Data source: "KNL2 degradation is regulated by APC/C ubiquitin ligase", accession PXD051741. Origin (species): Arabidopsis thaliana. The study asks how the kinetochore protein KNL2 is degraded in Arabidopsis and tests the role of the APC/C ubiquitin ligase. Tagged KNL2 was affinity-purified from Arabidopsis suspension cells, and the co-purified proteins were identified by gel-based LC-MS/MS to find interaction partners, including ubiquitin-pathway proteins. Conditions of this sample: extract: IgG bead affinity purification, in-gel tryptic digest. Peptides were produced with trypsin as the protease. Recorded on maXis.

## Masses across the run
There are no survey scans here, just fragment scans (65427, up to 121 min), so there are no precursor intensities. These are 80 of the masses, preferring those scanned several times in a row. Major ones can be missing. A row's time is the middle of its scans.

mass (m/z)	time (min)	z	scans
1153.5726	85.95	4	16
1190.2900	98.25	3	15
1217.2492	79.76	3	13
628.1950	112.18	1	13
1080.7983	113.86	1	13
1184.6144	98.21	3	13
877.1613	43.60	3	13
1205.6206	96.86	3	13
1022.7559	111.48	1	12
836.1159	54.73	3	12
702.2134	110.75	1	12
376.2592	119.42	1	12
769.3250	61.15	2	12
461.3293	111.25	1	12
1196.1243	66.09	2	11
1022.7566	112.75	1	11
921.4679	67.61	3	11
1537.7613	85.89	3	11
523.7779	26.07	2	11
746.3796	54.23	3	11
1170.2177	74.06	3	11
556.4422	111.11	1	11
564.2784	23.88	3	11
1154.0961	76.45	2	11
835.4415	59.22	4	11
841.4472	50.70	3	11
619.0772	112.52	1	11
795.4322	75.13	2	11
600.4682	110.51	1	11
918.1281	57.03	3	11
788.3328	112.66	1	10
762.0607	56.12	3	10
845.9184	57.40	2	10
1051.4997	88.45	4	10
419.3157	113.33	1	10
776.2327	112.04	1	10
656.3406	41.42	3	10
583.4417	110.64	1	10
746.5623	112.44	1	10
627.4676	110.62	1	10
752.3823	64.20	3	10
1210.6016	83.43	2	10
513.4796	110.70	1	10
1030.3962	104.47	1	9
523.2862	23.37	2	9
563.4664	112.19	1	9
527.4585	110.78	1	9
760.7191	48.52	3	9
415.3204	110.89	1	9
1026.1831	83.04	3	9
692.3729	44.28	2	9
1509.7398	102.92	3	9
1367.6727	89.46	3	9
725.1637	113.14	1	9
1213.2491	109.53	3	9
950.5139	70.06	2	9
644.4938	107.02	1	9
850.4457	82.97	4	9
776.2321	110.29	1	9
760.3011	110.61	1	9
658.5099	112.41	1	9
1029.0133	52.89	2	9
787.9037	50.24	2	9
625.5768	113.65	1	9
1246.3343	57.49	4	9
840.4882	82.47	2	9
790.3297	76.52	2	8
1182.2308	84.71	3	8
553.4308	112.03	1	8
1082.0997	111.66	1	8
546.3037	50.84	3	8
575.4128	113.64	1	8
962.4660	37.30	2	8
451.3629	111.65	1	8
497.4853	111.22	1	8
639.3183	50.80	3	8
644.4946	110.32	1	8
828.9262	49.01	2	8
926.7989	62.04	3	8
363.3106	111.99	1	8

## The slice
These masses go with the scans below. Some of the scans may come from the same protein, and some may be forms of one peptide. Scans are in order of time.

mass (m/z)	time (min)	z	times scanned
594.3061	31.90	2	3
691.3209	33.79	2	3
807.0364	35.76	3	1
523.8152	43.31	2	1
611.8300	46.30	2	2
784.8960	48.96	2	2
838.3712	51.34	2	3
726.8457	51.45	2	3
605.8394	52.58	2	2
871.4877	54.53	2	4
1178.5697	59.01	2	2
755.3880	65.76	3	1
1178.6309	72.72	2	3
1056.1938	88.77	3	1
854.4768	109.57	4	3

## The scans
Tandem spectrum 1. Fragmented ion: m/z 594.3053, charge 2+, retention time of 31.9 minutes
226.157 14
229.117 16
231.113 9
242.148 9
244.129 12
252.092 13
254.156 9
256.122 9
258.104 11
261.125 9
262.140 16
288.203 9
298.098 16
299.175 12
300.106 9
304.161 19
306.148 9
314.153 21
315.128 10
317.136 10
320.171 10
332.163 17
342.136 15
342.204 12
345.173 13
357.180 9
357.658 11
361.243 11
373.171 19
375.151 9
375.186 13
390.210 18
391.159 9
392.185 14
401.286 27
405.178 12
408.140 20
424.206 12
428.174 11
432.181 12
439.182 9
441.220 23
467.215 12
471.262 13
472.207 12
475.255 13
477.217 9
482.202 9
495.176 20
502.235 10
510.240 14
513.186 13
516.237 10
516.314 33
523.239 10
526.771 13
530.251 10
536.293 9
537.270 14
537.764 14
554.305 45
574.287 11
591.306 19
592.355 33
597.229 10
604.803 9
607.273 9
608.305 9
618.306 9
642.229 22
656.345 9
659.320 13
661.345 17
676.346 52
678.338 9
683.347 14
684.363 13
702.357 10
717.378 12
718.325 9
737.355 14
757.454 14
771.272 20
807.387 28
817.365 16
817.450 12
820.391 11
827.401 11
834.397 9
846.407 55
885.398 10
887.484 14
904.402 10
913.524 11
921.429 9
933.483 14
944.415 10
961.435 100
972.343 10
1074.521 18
Sequence: LLDYELHER
Match confidence: secure
Not ruled out: none in contention
Protein: Fructokinase-like 2, chloroplastic (FLN2, F4I0K2)
Fragment annotation:
304.161 → y2+
342.204 → b3+
408.140 → int. DYE
441.220 → y3+
536.293 → y4-H2O+
537.764 → y8++
554.305 → y4+
683.347 → y5+
846.407 → y6+
944.415 → y7-NH3+
961.435 → y7+
1074.521 → y8+

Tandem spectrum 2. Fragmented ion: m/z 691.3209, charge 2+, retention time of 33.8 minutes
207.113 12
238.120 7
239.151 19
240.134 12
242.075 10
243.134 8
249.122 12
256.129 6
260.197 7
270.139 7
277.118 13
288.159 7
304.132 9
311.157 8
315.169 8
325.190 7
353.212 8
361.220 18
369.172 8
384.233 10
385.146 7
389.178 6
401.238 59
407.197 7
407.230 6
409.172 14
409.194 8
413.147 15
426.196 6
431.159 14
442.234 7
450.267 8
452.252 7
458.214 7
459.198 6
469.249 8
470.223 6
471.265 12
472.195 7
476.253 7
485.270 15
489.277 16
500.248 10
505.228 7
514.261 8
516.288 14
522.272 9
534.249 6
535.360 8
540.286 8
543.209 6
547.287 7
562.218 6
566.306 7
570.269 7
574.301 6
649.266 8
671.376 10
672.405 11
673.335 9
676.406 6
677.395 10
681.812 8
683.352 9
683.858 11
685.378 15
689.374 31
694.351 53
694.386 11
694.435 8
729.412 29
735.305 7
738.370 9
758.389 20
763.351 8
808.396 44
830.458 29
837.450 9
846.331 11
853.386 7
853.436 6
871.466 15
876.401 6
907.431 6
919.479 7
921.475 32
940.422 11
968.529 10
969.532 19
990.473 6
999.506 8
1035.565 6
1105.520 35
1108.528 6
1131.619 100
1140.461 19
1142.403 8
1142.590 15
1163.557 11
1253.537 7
Sequence: FEDC(+57.02)TGPDTVIK
Match confidence: probable
Not ruled out: none in contention
Protein: Probable pre-mRNA-splicing factor ATP-dependent RNA helicase DEAH5 (At3g26560, Q38953)
Fragment annotation:
249.122 → a2+
260.197 → y2+
277.118 → b2+
672.405 → y6+
729.412 → y7+
830.458 → y8+
990.473 → y9+
1105.520 → y10+

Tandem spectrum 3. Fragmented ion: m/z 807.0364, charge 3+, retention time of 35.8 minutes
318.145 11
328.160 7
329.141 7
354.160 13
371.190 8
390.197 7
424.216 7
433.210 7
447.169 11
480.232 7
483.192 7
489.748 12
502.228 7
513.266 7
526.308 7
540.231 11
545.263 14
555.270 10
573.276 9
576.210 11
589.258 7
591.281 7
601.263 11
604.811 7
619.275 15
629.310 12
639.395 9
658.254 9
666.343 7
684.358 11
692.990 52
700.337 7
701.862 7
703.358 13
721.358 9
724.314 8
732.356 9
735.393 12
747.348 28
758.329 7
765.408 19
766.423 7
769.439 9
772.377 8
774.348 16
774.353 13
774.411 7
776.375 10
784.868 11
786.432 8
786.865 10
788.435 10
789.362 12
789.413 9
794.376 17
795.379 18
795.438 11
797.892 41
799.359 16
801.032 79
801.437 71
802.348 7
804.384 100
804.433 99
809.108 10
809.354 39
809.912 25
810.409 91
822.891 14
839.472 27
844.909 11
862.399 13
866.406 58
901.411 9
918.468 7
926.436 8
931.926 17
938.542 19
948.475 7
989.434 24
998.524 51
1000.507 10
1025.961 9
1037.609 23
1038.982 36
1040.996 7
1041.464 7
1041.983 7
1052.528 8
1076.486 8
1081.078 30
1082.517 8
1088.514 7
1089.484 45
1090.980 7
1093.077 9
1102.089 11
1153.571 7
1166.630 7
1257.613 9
Sequence: QIEADMSNTAEWEQRPTQER
Match confidence: probable
Not ruled out: none in contention
Protein: Probable ubiquitin conjugation factor E4 (PUB1, Q9LF41)
Fragment annotation:
354.160 → b3-NH3+
371.190 → b3+
424.216 → b4-H2O+
513.266 → y8-H2O++
540.231 → b5-NH3+
786.432 → y6+
801.032 → precursor-H2O+++
822.891 → y13++
866.406 → y14++
931.926 → y15++
989.434 → y16++
1089.484 → y18++
Likely co-fragmented peptide: MNNSEVVAEIHTLR, 2+, precursor 806.91. Ions: b4+ 447.169, y4+ 526.308, b5+ 576.210, y5+ 639.395, b7+ 774.348, y7+ 839.472, y8+ 938.542, y9+ 1037.609

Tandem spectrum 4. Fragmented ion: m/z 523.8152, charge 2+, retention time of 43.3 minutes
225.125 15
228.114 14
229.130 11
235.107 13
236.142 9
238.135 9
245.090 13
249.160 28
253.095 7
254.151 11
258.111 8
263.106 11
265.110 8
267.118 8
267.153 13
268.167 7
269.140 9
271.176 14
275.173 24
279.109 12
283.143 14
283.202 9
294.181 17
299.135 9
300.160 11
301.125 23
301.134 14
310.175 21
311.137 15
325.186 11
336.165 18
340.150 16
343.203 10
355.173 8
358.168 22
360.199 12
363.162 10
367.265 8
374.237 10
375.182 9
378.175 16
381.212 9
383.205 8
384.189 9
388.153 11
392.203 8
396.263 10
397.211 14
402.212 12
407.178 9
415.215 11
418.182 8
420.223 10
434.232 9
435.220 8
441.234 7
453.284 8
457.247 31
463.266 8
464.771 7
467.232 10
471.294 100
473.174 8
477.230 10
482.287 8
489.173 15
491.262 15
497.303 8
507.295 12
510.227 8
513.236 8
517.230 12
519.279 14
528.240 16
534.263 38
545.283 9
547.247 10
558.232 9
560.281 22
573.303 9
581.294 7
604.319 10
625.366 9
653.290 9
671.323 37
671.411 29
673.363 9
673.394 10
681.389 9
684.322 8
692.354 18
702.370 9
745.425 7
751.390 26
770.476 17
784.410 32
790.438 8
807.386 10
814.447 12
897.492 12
Sequence: YLVSLPVGAK
Match confidence: secure
Not ruled out: none in contention
Protein: Probable ubiquitin conjugation factor E4 (PUB1, Q9LF41)
Fragment annotation:
249.160 → a2+
275.173 → y3+
374.237 → y4+
471.294 → y5+
671.411 → y7+
673.394 → b6+
770.476 → y8+

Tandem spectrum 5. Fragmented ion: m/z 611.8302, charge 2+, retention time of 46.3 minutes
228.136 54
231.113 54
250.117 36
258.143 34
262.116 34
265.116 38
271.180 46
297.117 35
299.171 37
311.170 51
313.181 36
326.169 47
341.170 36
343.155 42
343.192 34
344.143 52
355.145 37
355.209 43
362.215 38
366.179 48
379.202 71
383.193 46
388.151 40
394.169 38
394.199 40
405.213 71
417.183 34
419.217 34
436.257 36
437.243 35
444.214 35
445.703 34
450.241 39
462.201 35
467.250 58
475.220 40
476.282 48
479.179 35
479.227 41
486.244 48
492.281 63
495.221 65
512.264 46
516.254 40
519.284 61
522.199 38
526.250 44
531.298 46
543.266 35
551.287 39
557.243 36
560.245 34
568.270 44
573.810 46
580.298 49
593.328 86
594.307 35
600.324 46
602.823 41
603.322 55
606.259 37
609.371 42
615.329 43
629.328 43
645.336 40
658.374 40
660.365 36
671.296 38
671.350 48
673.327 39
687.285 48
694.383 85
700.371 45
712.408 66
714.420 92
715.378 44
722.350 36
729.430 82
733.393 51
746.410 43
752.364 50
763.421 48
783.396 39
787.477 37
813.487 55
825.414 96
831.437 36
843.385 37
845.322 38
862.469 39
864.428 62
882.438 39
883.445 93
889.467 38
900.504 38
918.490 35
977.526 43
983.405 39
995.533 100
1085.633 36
Sequence: INLGMTTLTMK
Match confidence: secure
Not ruled out: none in contention
Protein: Probable pre-mRNA-splicing factor ATP-dependent RNA helicase DEAH5 (At3g26560, Q38953)
Fragment annotation:
228.136 → b2+
379.202 → y3+
492.281 → y4+
593.328 → y5+
602.823 → precursor-H2O++
603.322 → precursor-NH3++
694.383 → y6+
825.414 → y7+
864.428 → y8-H2O+
882.438 → y8+
977.526 → y9-H2O+
995.533 → y9+

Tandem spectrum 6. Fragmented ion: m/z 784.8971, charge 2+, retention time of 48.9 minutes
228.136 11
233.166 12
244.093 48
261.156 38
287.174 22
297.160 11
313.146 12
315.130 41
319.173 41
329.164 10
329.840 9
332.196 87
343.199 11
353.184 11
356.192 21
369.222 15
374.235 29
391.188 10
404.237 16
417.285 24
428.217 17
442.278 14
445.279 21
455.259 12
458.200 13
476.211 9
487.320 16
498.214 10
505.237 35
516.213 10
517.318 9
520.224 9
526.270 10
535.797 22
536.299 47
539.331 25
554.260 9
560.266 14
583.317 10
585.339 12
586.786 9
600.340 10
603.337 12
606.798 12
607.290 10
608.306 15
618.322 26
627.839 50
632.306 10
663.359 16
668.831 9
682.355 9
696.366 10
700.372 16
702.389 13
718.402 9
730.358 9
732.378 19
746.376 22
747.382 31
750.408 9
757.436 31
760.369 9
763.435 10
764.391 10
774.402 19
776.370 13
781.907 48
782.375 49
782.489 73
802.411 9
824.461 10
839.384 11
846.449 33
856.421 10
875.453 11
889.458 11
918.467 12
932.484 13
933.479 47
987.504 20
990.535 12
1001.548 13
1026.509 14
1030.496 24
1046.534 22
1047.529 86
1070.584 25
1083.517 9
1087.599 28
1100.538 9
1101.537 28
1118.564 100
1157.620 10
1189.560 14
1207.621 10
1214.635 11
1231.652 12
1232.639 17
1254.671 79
Sequence: DQAPSPQLELDISR
Match confidence: probable
Not ruled out: none in contention
Protein: Probable ubiquitin conjugation factor E4 (PUB1, Q9LF41)
Fragment annotation:
244.093 → b2+
315.130 → b3+
535.797 → y9++
585.339 → y5-H2O+
627.839 → y11++
663.359 → y12++
1070.584 → y9+
1157.620 → y10+
1254.671 → y11+

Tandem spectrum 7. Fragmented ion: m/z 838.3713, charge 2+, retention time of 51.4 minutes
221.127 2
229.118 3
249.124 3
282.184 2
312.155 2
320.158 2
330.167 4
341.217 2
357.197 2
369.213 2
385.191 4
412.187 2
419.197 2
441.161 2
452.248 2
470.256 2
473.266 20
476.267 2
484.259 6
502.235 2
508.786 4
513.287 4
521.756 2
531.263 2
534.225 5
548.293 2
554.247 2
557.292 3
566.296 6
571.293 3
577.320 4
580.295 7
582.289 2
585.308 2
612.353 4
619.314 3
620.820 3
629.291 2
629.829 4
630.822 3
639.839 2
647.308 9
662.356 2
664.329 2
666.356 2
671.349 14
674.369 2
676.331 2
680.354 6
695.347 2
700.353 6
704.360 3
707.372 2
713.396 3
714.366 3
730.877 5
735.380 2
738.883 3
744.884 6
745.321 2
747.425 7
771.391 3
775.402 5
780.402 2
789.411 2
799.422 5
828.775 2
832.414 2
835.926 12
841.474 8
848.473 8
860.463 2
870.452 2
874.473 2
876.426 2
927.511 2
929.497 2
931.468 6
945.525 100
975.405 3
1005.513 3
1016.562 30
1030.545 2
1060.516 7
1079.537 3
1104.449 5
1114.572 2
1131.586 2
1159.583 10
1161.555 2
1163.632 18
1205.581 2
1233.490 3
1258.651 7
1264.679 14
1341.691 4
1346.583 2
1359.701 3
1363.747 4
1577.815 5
Sequence: ESLLEETEEDYYR
Match confidence: probable
Not ruled out: none in contention
Protein: Uncharacterized protein (AXX17_At3g56830, A0A178VJL9)
Fragment annotation:
312.155 → b3-H2O+
330.167 → b3+
745.321 → y5+
975.405 → y7+
1104.449 → y8+
1233.490 → y9+
1346.583 → y10+

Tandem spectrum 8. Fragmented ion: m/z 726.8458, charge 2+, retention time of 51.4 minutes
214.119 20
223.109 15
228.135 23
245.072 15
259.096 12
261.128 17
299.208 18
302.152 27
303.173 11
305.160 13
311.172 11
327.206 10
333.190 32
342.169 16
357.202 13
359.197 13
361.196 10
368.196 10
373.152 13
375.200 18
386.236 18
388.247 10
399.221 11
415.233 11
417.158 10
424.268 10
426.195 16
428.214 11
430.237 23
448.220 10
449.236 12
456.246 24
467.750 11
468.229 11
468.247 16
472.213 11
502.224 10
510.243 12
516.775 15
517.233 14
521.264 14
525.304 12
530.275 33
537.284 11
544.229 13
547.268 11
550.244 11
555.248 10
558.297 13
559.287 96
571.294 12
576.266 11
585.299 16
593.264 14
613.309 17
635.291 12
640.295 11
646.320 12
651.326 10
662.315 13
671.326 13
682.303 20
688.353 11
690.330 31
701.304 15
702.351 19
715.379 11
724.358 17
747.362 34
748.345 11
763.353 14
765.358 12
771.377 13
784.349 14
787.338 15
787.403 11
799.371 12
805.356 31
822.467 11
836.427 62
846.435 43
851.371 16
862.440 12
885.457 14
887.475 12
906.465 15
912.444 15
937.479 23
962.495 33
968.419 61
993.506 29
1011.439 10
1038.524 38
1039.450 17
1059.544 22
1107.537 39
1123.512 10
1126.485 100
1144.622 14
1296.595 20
Sequence: GVGLSAYDMPEWK
Match confidence: secure
Not ruled out: none in contention
Protein: Probable pre-mRNA-splicing factor ATP-dependent RNA helicase DEAH5 (At3g26560, Q38953)
Fragment annotation:
214.119 → b3+
299.208 → a4+
327.206 → b4+
333.190 → y2+
559.287 → y4+
640.295 → y11-NH3++
690.330 → y5+
763.353 → b8+
787.338 → y6-H2O+
805.356 → y6+
968.419 → y7+
1039.450 → y8+
1126.485 → y9+
1296.595 → y11+

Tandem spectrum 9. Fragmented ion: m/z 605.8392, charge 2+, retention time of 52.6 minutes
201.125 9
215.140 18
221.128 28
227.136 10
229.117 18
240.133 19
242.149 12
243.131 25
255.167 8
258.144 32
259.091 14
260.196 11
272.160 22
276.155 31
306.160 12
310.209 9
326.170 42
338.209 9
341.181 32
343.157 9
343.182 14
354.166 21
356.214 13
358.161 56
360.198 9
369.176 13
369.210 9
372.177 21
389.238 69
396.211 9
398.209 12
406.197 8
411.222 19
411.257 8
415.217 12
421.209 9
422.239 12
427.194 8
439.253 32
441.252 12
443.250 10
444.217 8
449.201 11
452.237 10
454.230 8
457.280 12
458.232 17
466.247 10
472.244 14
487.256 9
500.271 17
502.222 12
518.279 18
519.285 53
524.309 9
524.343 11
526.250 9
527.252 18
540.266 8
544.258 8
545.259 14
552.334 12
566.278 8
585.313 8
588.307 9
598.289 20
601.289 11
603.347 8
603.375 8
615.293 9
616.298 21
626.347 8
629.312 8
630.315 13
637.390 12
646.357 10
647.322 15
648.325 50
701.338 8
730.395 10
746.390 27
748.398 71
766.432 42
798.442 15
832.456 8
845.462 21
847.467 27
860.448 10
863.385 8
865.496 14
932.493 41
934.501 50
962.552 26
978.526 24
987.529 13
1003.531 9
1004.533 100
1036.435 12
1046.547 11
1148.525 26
Sequence: TFPVEILYTK
Match confidence: probable
Not ruled out: none in contention
Protein: Probable pre-mRNA-splicing factor ATP-dependent RNA helicase DEAH5 (At3g26560, Q38953)
Fragment annotation:
221.128 → a2+
411.222 → y3+
524.309 → y4+
637.390 → y5+
766.432 → y6+
865.496 → y7+
962.552 → y8+
1046.547 → b9-H2O+

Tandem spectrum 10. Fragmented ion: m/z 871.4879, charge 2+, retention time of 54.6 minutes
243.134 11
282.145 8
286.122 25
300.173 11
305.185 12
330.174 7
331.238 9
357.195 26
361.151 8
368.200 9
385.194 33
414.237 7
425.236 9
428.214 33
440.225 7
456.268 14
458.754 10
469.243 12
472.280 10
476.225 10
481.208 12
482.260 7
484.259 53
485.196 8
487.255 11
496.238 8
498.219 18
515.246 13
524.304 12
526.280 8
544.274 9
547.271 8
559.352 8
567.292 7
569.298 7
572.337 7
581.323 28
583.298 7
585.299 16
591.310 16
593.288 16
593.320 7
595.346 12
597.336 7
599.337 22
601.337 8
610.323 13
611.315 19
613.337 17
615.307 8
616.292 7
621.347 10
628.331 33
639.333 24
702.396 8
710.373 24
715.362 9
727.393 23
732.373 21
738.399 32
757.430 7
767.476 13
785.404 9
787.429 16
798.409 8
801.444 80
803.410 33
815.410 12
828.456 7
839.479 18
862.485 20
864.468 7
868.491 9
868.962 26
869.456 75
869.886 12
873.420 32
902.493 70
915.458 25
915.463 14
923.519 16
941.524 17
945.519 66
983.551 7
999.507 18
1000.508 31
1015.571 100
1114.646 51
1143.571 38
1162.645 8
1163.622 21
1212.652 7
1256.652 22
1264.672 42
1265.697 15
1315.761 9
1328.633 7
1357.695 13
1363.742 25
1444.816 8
Sequence: QGLESLVITPISQASAK
Match confidence: secure
Not ruled out: none in contention
Protein: Probable pre-mRNA-splicing factor ATP-dependent RNA helicase DEAH5 (At3g26560, Q38953)
Fragment annotation:
282.145 → b3-NH3+
305.185 → y3+
428.214 → b4+
487.255 → y5-NH3+
498.219 → b5-NH3+
515.246 → b5+
591.310 → y6+
610.323 → b6-H2O+
628.331 → b6+
710.373 → b7-NH3+
727.393 → b7+
801.444 → y8+
862.485 → precursor-H2O++
902.493 → y9+
923.519 → b9-H2O+
941.524 → b9+
1015.571 → y10+
1114.646 → y11+

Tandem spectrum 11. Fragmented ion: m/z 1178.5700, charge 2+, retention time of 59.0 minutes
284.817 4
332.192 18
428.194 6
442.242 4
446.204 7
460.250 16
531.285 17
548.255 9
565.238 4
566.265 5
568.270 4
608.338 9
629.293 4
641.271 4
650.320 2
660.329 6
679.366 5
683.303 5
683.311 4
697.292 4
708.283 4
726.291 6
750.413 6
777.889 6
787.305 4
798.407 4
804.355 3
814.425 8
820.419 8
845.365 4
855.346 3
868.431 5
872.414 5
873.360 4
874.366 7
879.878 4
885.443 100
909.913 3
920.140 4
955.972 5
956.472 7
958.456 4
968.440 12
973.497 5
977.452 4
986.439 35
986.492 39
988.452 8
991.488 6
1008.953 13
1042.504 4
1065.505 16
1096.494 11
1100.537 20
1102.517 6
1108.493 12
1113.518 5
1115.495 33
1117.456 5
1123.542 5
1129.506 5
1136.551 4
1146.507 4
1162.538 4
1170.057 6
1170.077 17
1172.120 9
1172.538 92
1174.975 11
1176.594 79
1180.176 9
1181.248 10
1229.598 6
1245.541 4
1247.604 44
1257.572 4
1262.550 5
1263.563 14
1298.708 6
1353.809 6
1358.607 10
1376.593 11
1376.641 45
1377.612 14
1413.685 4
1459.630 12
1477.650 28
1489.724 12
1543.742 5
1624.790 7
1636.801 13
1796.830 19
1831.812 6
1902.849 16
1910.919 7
Sequence: C(+57.02)LTAPSAIEGEC(+57.02)GFLAANLYAK
Match confidence: probable
Not ruled out: none in contention
Protein: Coatomer subunit beta-1 (At4g31480, Q9SV21)
Fragment annotation:
428.194 → b4-H2O+
446.204 → b4+
608.338 → y5+
679.366 → y6+
683.311 → b7-H2O+
750.413 → y7+
814.425 → b8+
955.972 → y18++
956.472 → y18++ iso1
991.488 → y19++
1129.506 → b11+
1170.057 → precursor-NH3++
1413.685 → y13+
1796.830 → y17-NH3+
1910.919 → y18+

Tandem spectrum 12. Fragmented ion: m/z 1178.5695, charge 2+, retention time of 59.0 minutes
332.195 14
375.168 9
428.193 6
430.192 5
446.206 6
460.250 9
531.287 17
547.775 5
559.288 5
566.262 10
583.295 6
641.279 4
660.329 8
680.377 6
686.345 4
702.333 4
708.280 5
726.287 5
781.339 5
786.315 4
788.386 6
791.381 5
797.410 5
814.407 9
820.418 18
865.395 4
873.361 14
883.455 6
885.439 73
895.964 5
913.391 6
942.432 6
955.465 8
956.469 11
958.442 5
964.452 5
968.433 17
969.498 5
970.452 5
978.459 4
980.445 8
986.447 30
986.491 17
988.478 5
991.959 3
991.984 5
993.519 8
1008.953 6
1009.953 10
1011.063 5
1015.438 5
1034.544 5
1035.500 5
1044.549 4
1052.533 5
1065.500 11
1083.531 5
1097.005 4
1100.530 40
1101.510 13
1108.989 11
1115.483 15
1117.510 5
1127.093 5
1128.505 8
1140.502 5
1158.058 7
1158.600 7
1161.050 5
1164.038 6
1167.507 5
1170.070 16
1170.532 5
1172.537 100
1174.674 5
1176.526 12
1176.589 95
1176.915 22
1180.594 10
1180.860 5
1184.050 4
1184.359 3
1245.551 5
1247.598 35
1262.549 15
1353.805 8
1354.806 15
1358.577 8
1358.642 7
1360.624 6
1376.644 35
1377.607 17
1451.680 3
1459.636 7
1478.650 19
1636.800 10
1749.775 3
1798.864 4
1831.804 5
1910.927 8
The same precursor as scan 11 and at about the same time. The peaks in common include that scan's b4+, b8+ and y18+.
Sequence: C(+57.02)LTAPSAIEGEC(+57.02)GFLAANLYAK
Match confidence: uncertain
Not ruled out: RHSVNC(+57.02)GMTPRVFEYLFSR (outside chance)
The evidence is split between these peptides.
Protein: Coatomer subunit beta-1 (At4g31480, Q9SV21), if the peptide is right
Fragment annotation for the leading candidate:
375.168 → b3+
428.193 → b4-H2O+
446.206 → b4+
814.407 → b8+
1170.070 → precursor-NH3++
1910.927 → y18+

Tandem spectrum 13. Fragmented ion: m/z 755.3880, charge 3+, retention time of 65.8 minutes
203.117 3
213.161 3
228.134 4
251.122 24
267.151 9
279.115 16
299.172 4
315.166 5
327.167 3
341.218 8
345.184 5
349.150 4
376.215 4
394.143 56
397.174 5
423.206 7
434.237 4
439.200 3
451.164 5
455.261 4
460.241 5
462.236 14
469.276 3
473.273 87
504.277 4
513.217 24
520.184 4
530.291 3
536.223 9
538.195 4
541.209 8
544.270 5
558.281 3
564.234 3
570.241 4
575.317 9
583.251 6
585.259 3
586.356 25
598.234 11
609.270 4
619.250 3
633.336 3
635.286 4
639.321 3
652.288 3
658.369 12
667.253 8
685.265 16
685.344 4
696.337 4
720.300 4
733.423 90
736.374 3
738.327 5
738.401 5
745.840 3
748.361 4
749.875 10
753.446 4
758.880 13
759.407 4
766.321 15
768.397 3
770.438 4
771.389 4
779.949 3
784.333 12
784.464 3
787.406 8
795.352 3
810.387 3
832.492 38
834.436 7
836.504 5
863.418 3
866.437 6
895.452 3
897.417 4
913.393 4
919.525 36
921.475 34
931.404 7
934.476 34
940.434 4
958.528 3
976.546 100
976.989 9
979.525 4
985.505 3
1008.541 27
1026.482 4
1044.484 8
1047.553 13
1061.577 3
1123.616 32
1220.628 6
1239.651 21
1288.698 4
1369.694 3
Sequence: FFQPEGDHLTLLAVYEAWK
Match confidence: probable
Not ruled out: none in contention
Protein: Probable pre-mRNA-splicing factor ATP-dependent RNA helicase DEAH5 (At3g26560, Q38953)
Fragment annotation:
267.151 → a2+
423.206 → b3+
696.337 → y5+
866.437 → y7+
921.475 → y16++
976.989 → y17-NH3++
979.525 → y8+
985.505 → y17++
Likely co-fragmented peptide: FSNLIFEPLWSR, 2+, precursor 754.90. Ions: b3+ 349.150, b4+ 462.236, b5+ 575.317, y5+ 658.369, y6+ 787.406, y7+ 934.476

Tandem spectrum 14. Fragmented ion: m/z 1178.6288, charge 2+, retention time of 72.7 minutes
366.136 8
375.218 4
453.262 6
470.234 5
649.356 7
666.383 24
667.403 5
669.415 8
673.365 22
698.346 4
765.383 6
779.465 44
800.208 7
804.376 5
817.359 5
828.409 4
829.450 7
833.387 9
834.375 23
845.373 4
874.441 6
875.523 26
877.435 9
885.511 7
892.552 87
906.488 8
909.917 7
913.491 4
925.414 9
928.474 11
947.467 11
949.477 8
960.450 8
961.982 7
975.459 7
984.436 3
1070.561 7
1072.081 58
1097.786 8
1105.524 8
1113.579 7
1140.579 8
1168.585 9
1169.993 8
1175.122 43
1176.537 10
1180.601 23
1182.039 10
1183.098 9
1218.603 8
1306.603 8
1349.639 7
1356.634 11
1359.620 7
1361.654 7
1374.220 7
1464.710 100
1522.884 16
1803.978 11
Sequence: NVPELIILPVYSALPSEMQSR
Match confidence: probable
Not ruled out: none in contention
Protein: Probable pre-mRNA-splicing factor ATP-dependent RNA helicase DEAH5 (At3g26560, Q38953)
Fragment annotation:
649.356 → b6-NH3+
666.383 → b6+
779.465 → b7+
817.359 → y7-NH3+
834.375 → y7+
875.523 → b8-NH3+
892.552 → b8+
947.467 → y8+
1072.081 → y19++
1105.524 → y10+
1349.639 → y12-H2O+
1464.710 → y13+
1522.884 → b14+
1803.978 → y16+

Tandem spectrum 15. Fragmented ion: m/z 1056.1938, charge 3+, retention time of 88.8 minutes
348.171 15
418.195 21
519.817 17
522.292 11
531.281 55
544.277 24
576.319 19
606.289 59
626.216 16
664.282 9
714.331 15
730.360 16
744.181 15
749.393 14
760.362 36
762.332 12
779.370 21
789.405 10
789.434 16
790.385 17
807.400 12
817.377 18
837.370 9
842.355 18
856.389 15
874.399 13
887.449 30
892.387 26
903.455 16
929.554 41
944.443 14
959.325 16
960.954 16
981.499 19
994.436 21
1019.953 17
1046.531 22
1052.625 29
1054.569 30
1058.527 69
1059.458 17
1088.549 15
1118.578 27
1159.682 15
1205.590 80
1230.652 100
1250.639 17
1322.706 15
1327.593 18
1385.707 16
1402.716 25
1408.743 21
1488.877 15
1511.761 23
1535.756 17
Sequence: LANEDVTMLAFTSEEITAPFLLPEMVER
Match confidence: probable
Not ruled out: none in contention
Protein: Probable ubiquitin conjugation factor E4 (PUB1, Q9LF41)
Fragment annotation:
760.362 → y6+
856.389 → b8-H2O+
874.399 → b8+
887.449 → y15++
981.499 → y17++
1046.531 → y18-NH3++
1058.527 → b10+
1205.590 → b11+
1230.652 → y10+
1385.707 → y12-NH3+
1402.716 → y12+

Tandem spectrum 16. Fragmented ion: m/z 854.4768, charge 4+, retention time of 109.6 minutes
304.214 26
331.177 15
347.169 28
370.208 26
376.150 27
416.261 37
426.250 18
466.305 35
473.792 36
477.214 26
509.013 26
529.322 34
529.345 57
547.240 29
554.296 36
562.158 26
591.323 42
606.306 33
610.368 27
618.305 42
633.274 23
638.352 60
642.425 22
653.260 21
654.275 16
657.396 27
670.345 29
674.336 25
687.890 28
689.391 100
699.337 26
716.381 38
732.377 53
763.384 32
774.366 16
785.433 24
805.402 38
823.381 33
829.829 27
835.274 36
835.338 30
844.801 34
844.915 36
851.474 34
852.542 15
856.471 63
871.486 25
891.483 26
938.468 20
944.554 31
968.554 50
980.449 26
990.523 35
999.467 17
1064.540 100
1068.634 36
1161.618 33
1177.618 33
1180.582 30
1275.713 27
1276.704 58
Sequence: no confident match

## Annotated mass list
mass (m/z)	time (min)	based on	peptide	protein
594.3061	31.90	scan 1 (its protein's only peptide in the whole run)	LLDYELHER	FLN2 (rests on one peptide)
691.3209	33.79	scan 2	FEDC(+57.02)TGPDTVIK	At3g26560
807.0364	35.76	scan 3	QIEADMSNTAEWEQRPTQER	PUB1
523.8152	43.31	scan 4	YLVSLPVGAK	PUB1
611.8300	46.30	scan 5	INLGMTTLTMK	At3g26560
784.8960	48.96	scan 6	DQAPSPQLELDISR	PUB1
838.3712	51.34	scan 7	ESLLEETEEDYYR	Uncharacterized protein (A0A178VJL9)
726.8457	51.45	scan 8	GVGLSAYDMPEWK	At3g26560
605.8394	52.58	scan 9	TFPVEILYTK	At3g26560
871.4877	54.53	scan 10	QGLESLVITPISQASAK	At3g26560
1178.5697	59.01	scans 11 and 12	C(+57.02)LTAPSAIEGEC(+57.02)GFLAANLYAK	At4g31480
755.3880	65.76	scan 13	FFQPEGDHLTLLAVYEAWK	At3g26560
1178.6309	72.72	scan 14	NVPELIILPVYSALPSEMQSR	At3g26560
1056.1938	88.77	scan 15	LANEDVTMLAFTSEEITAPFLLPEMVER	PUB1
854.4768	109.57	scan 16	unassigned	-

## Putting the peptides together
- Scans 2, 5, 8, 9, 10, 13 and 14: 7 peptides of Probable pre-mRNA-splicing factor ATP-dependent RNA helicase DEAH5 (At3g26560, Q38953). These scans cover residues 478-490, 598-609, 691-700, 753-773, 819-835, 873-883 and 985-1003 of its 1168 residues.
- Scans 3, 4, 6 and 15: 4 peptides of Probable ubiquitin conjugation factor E4 (PUB1, Q9LF41). These scans cover residues 230-239, 514-527, 760-779 and 799-826 of its 1038 residues.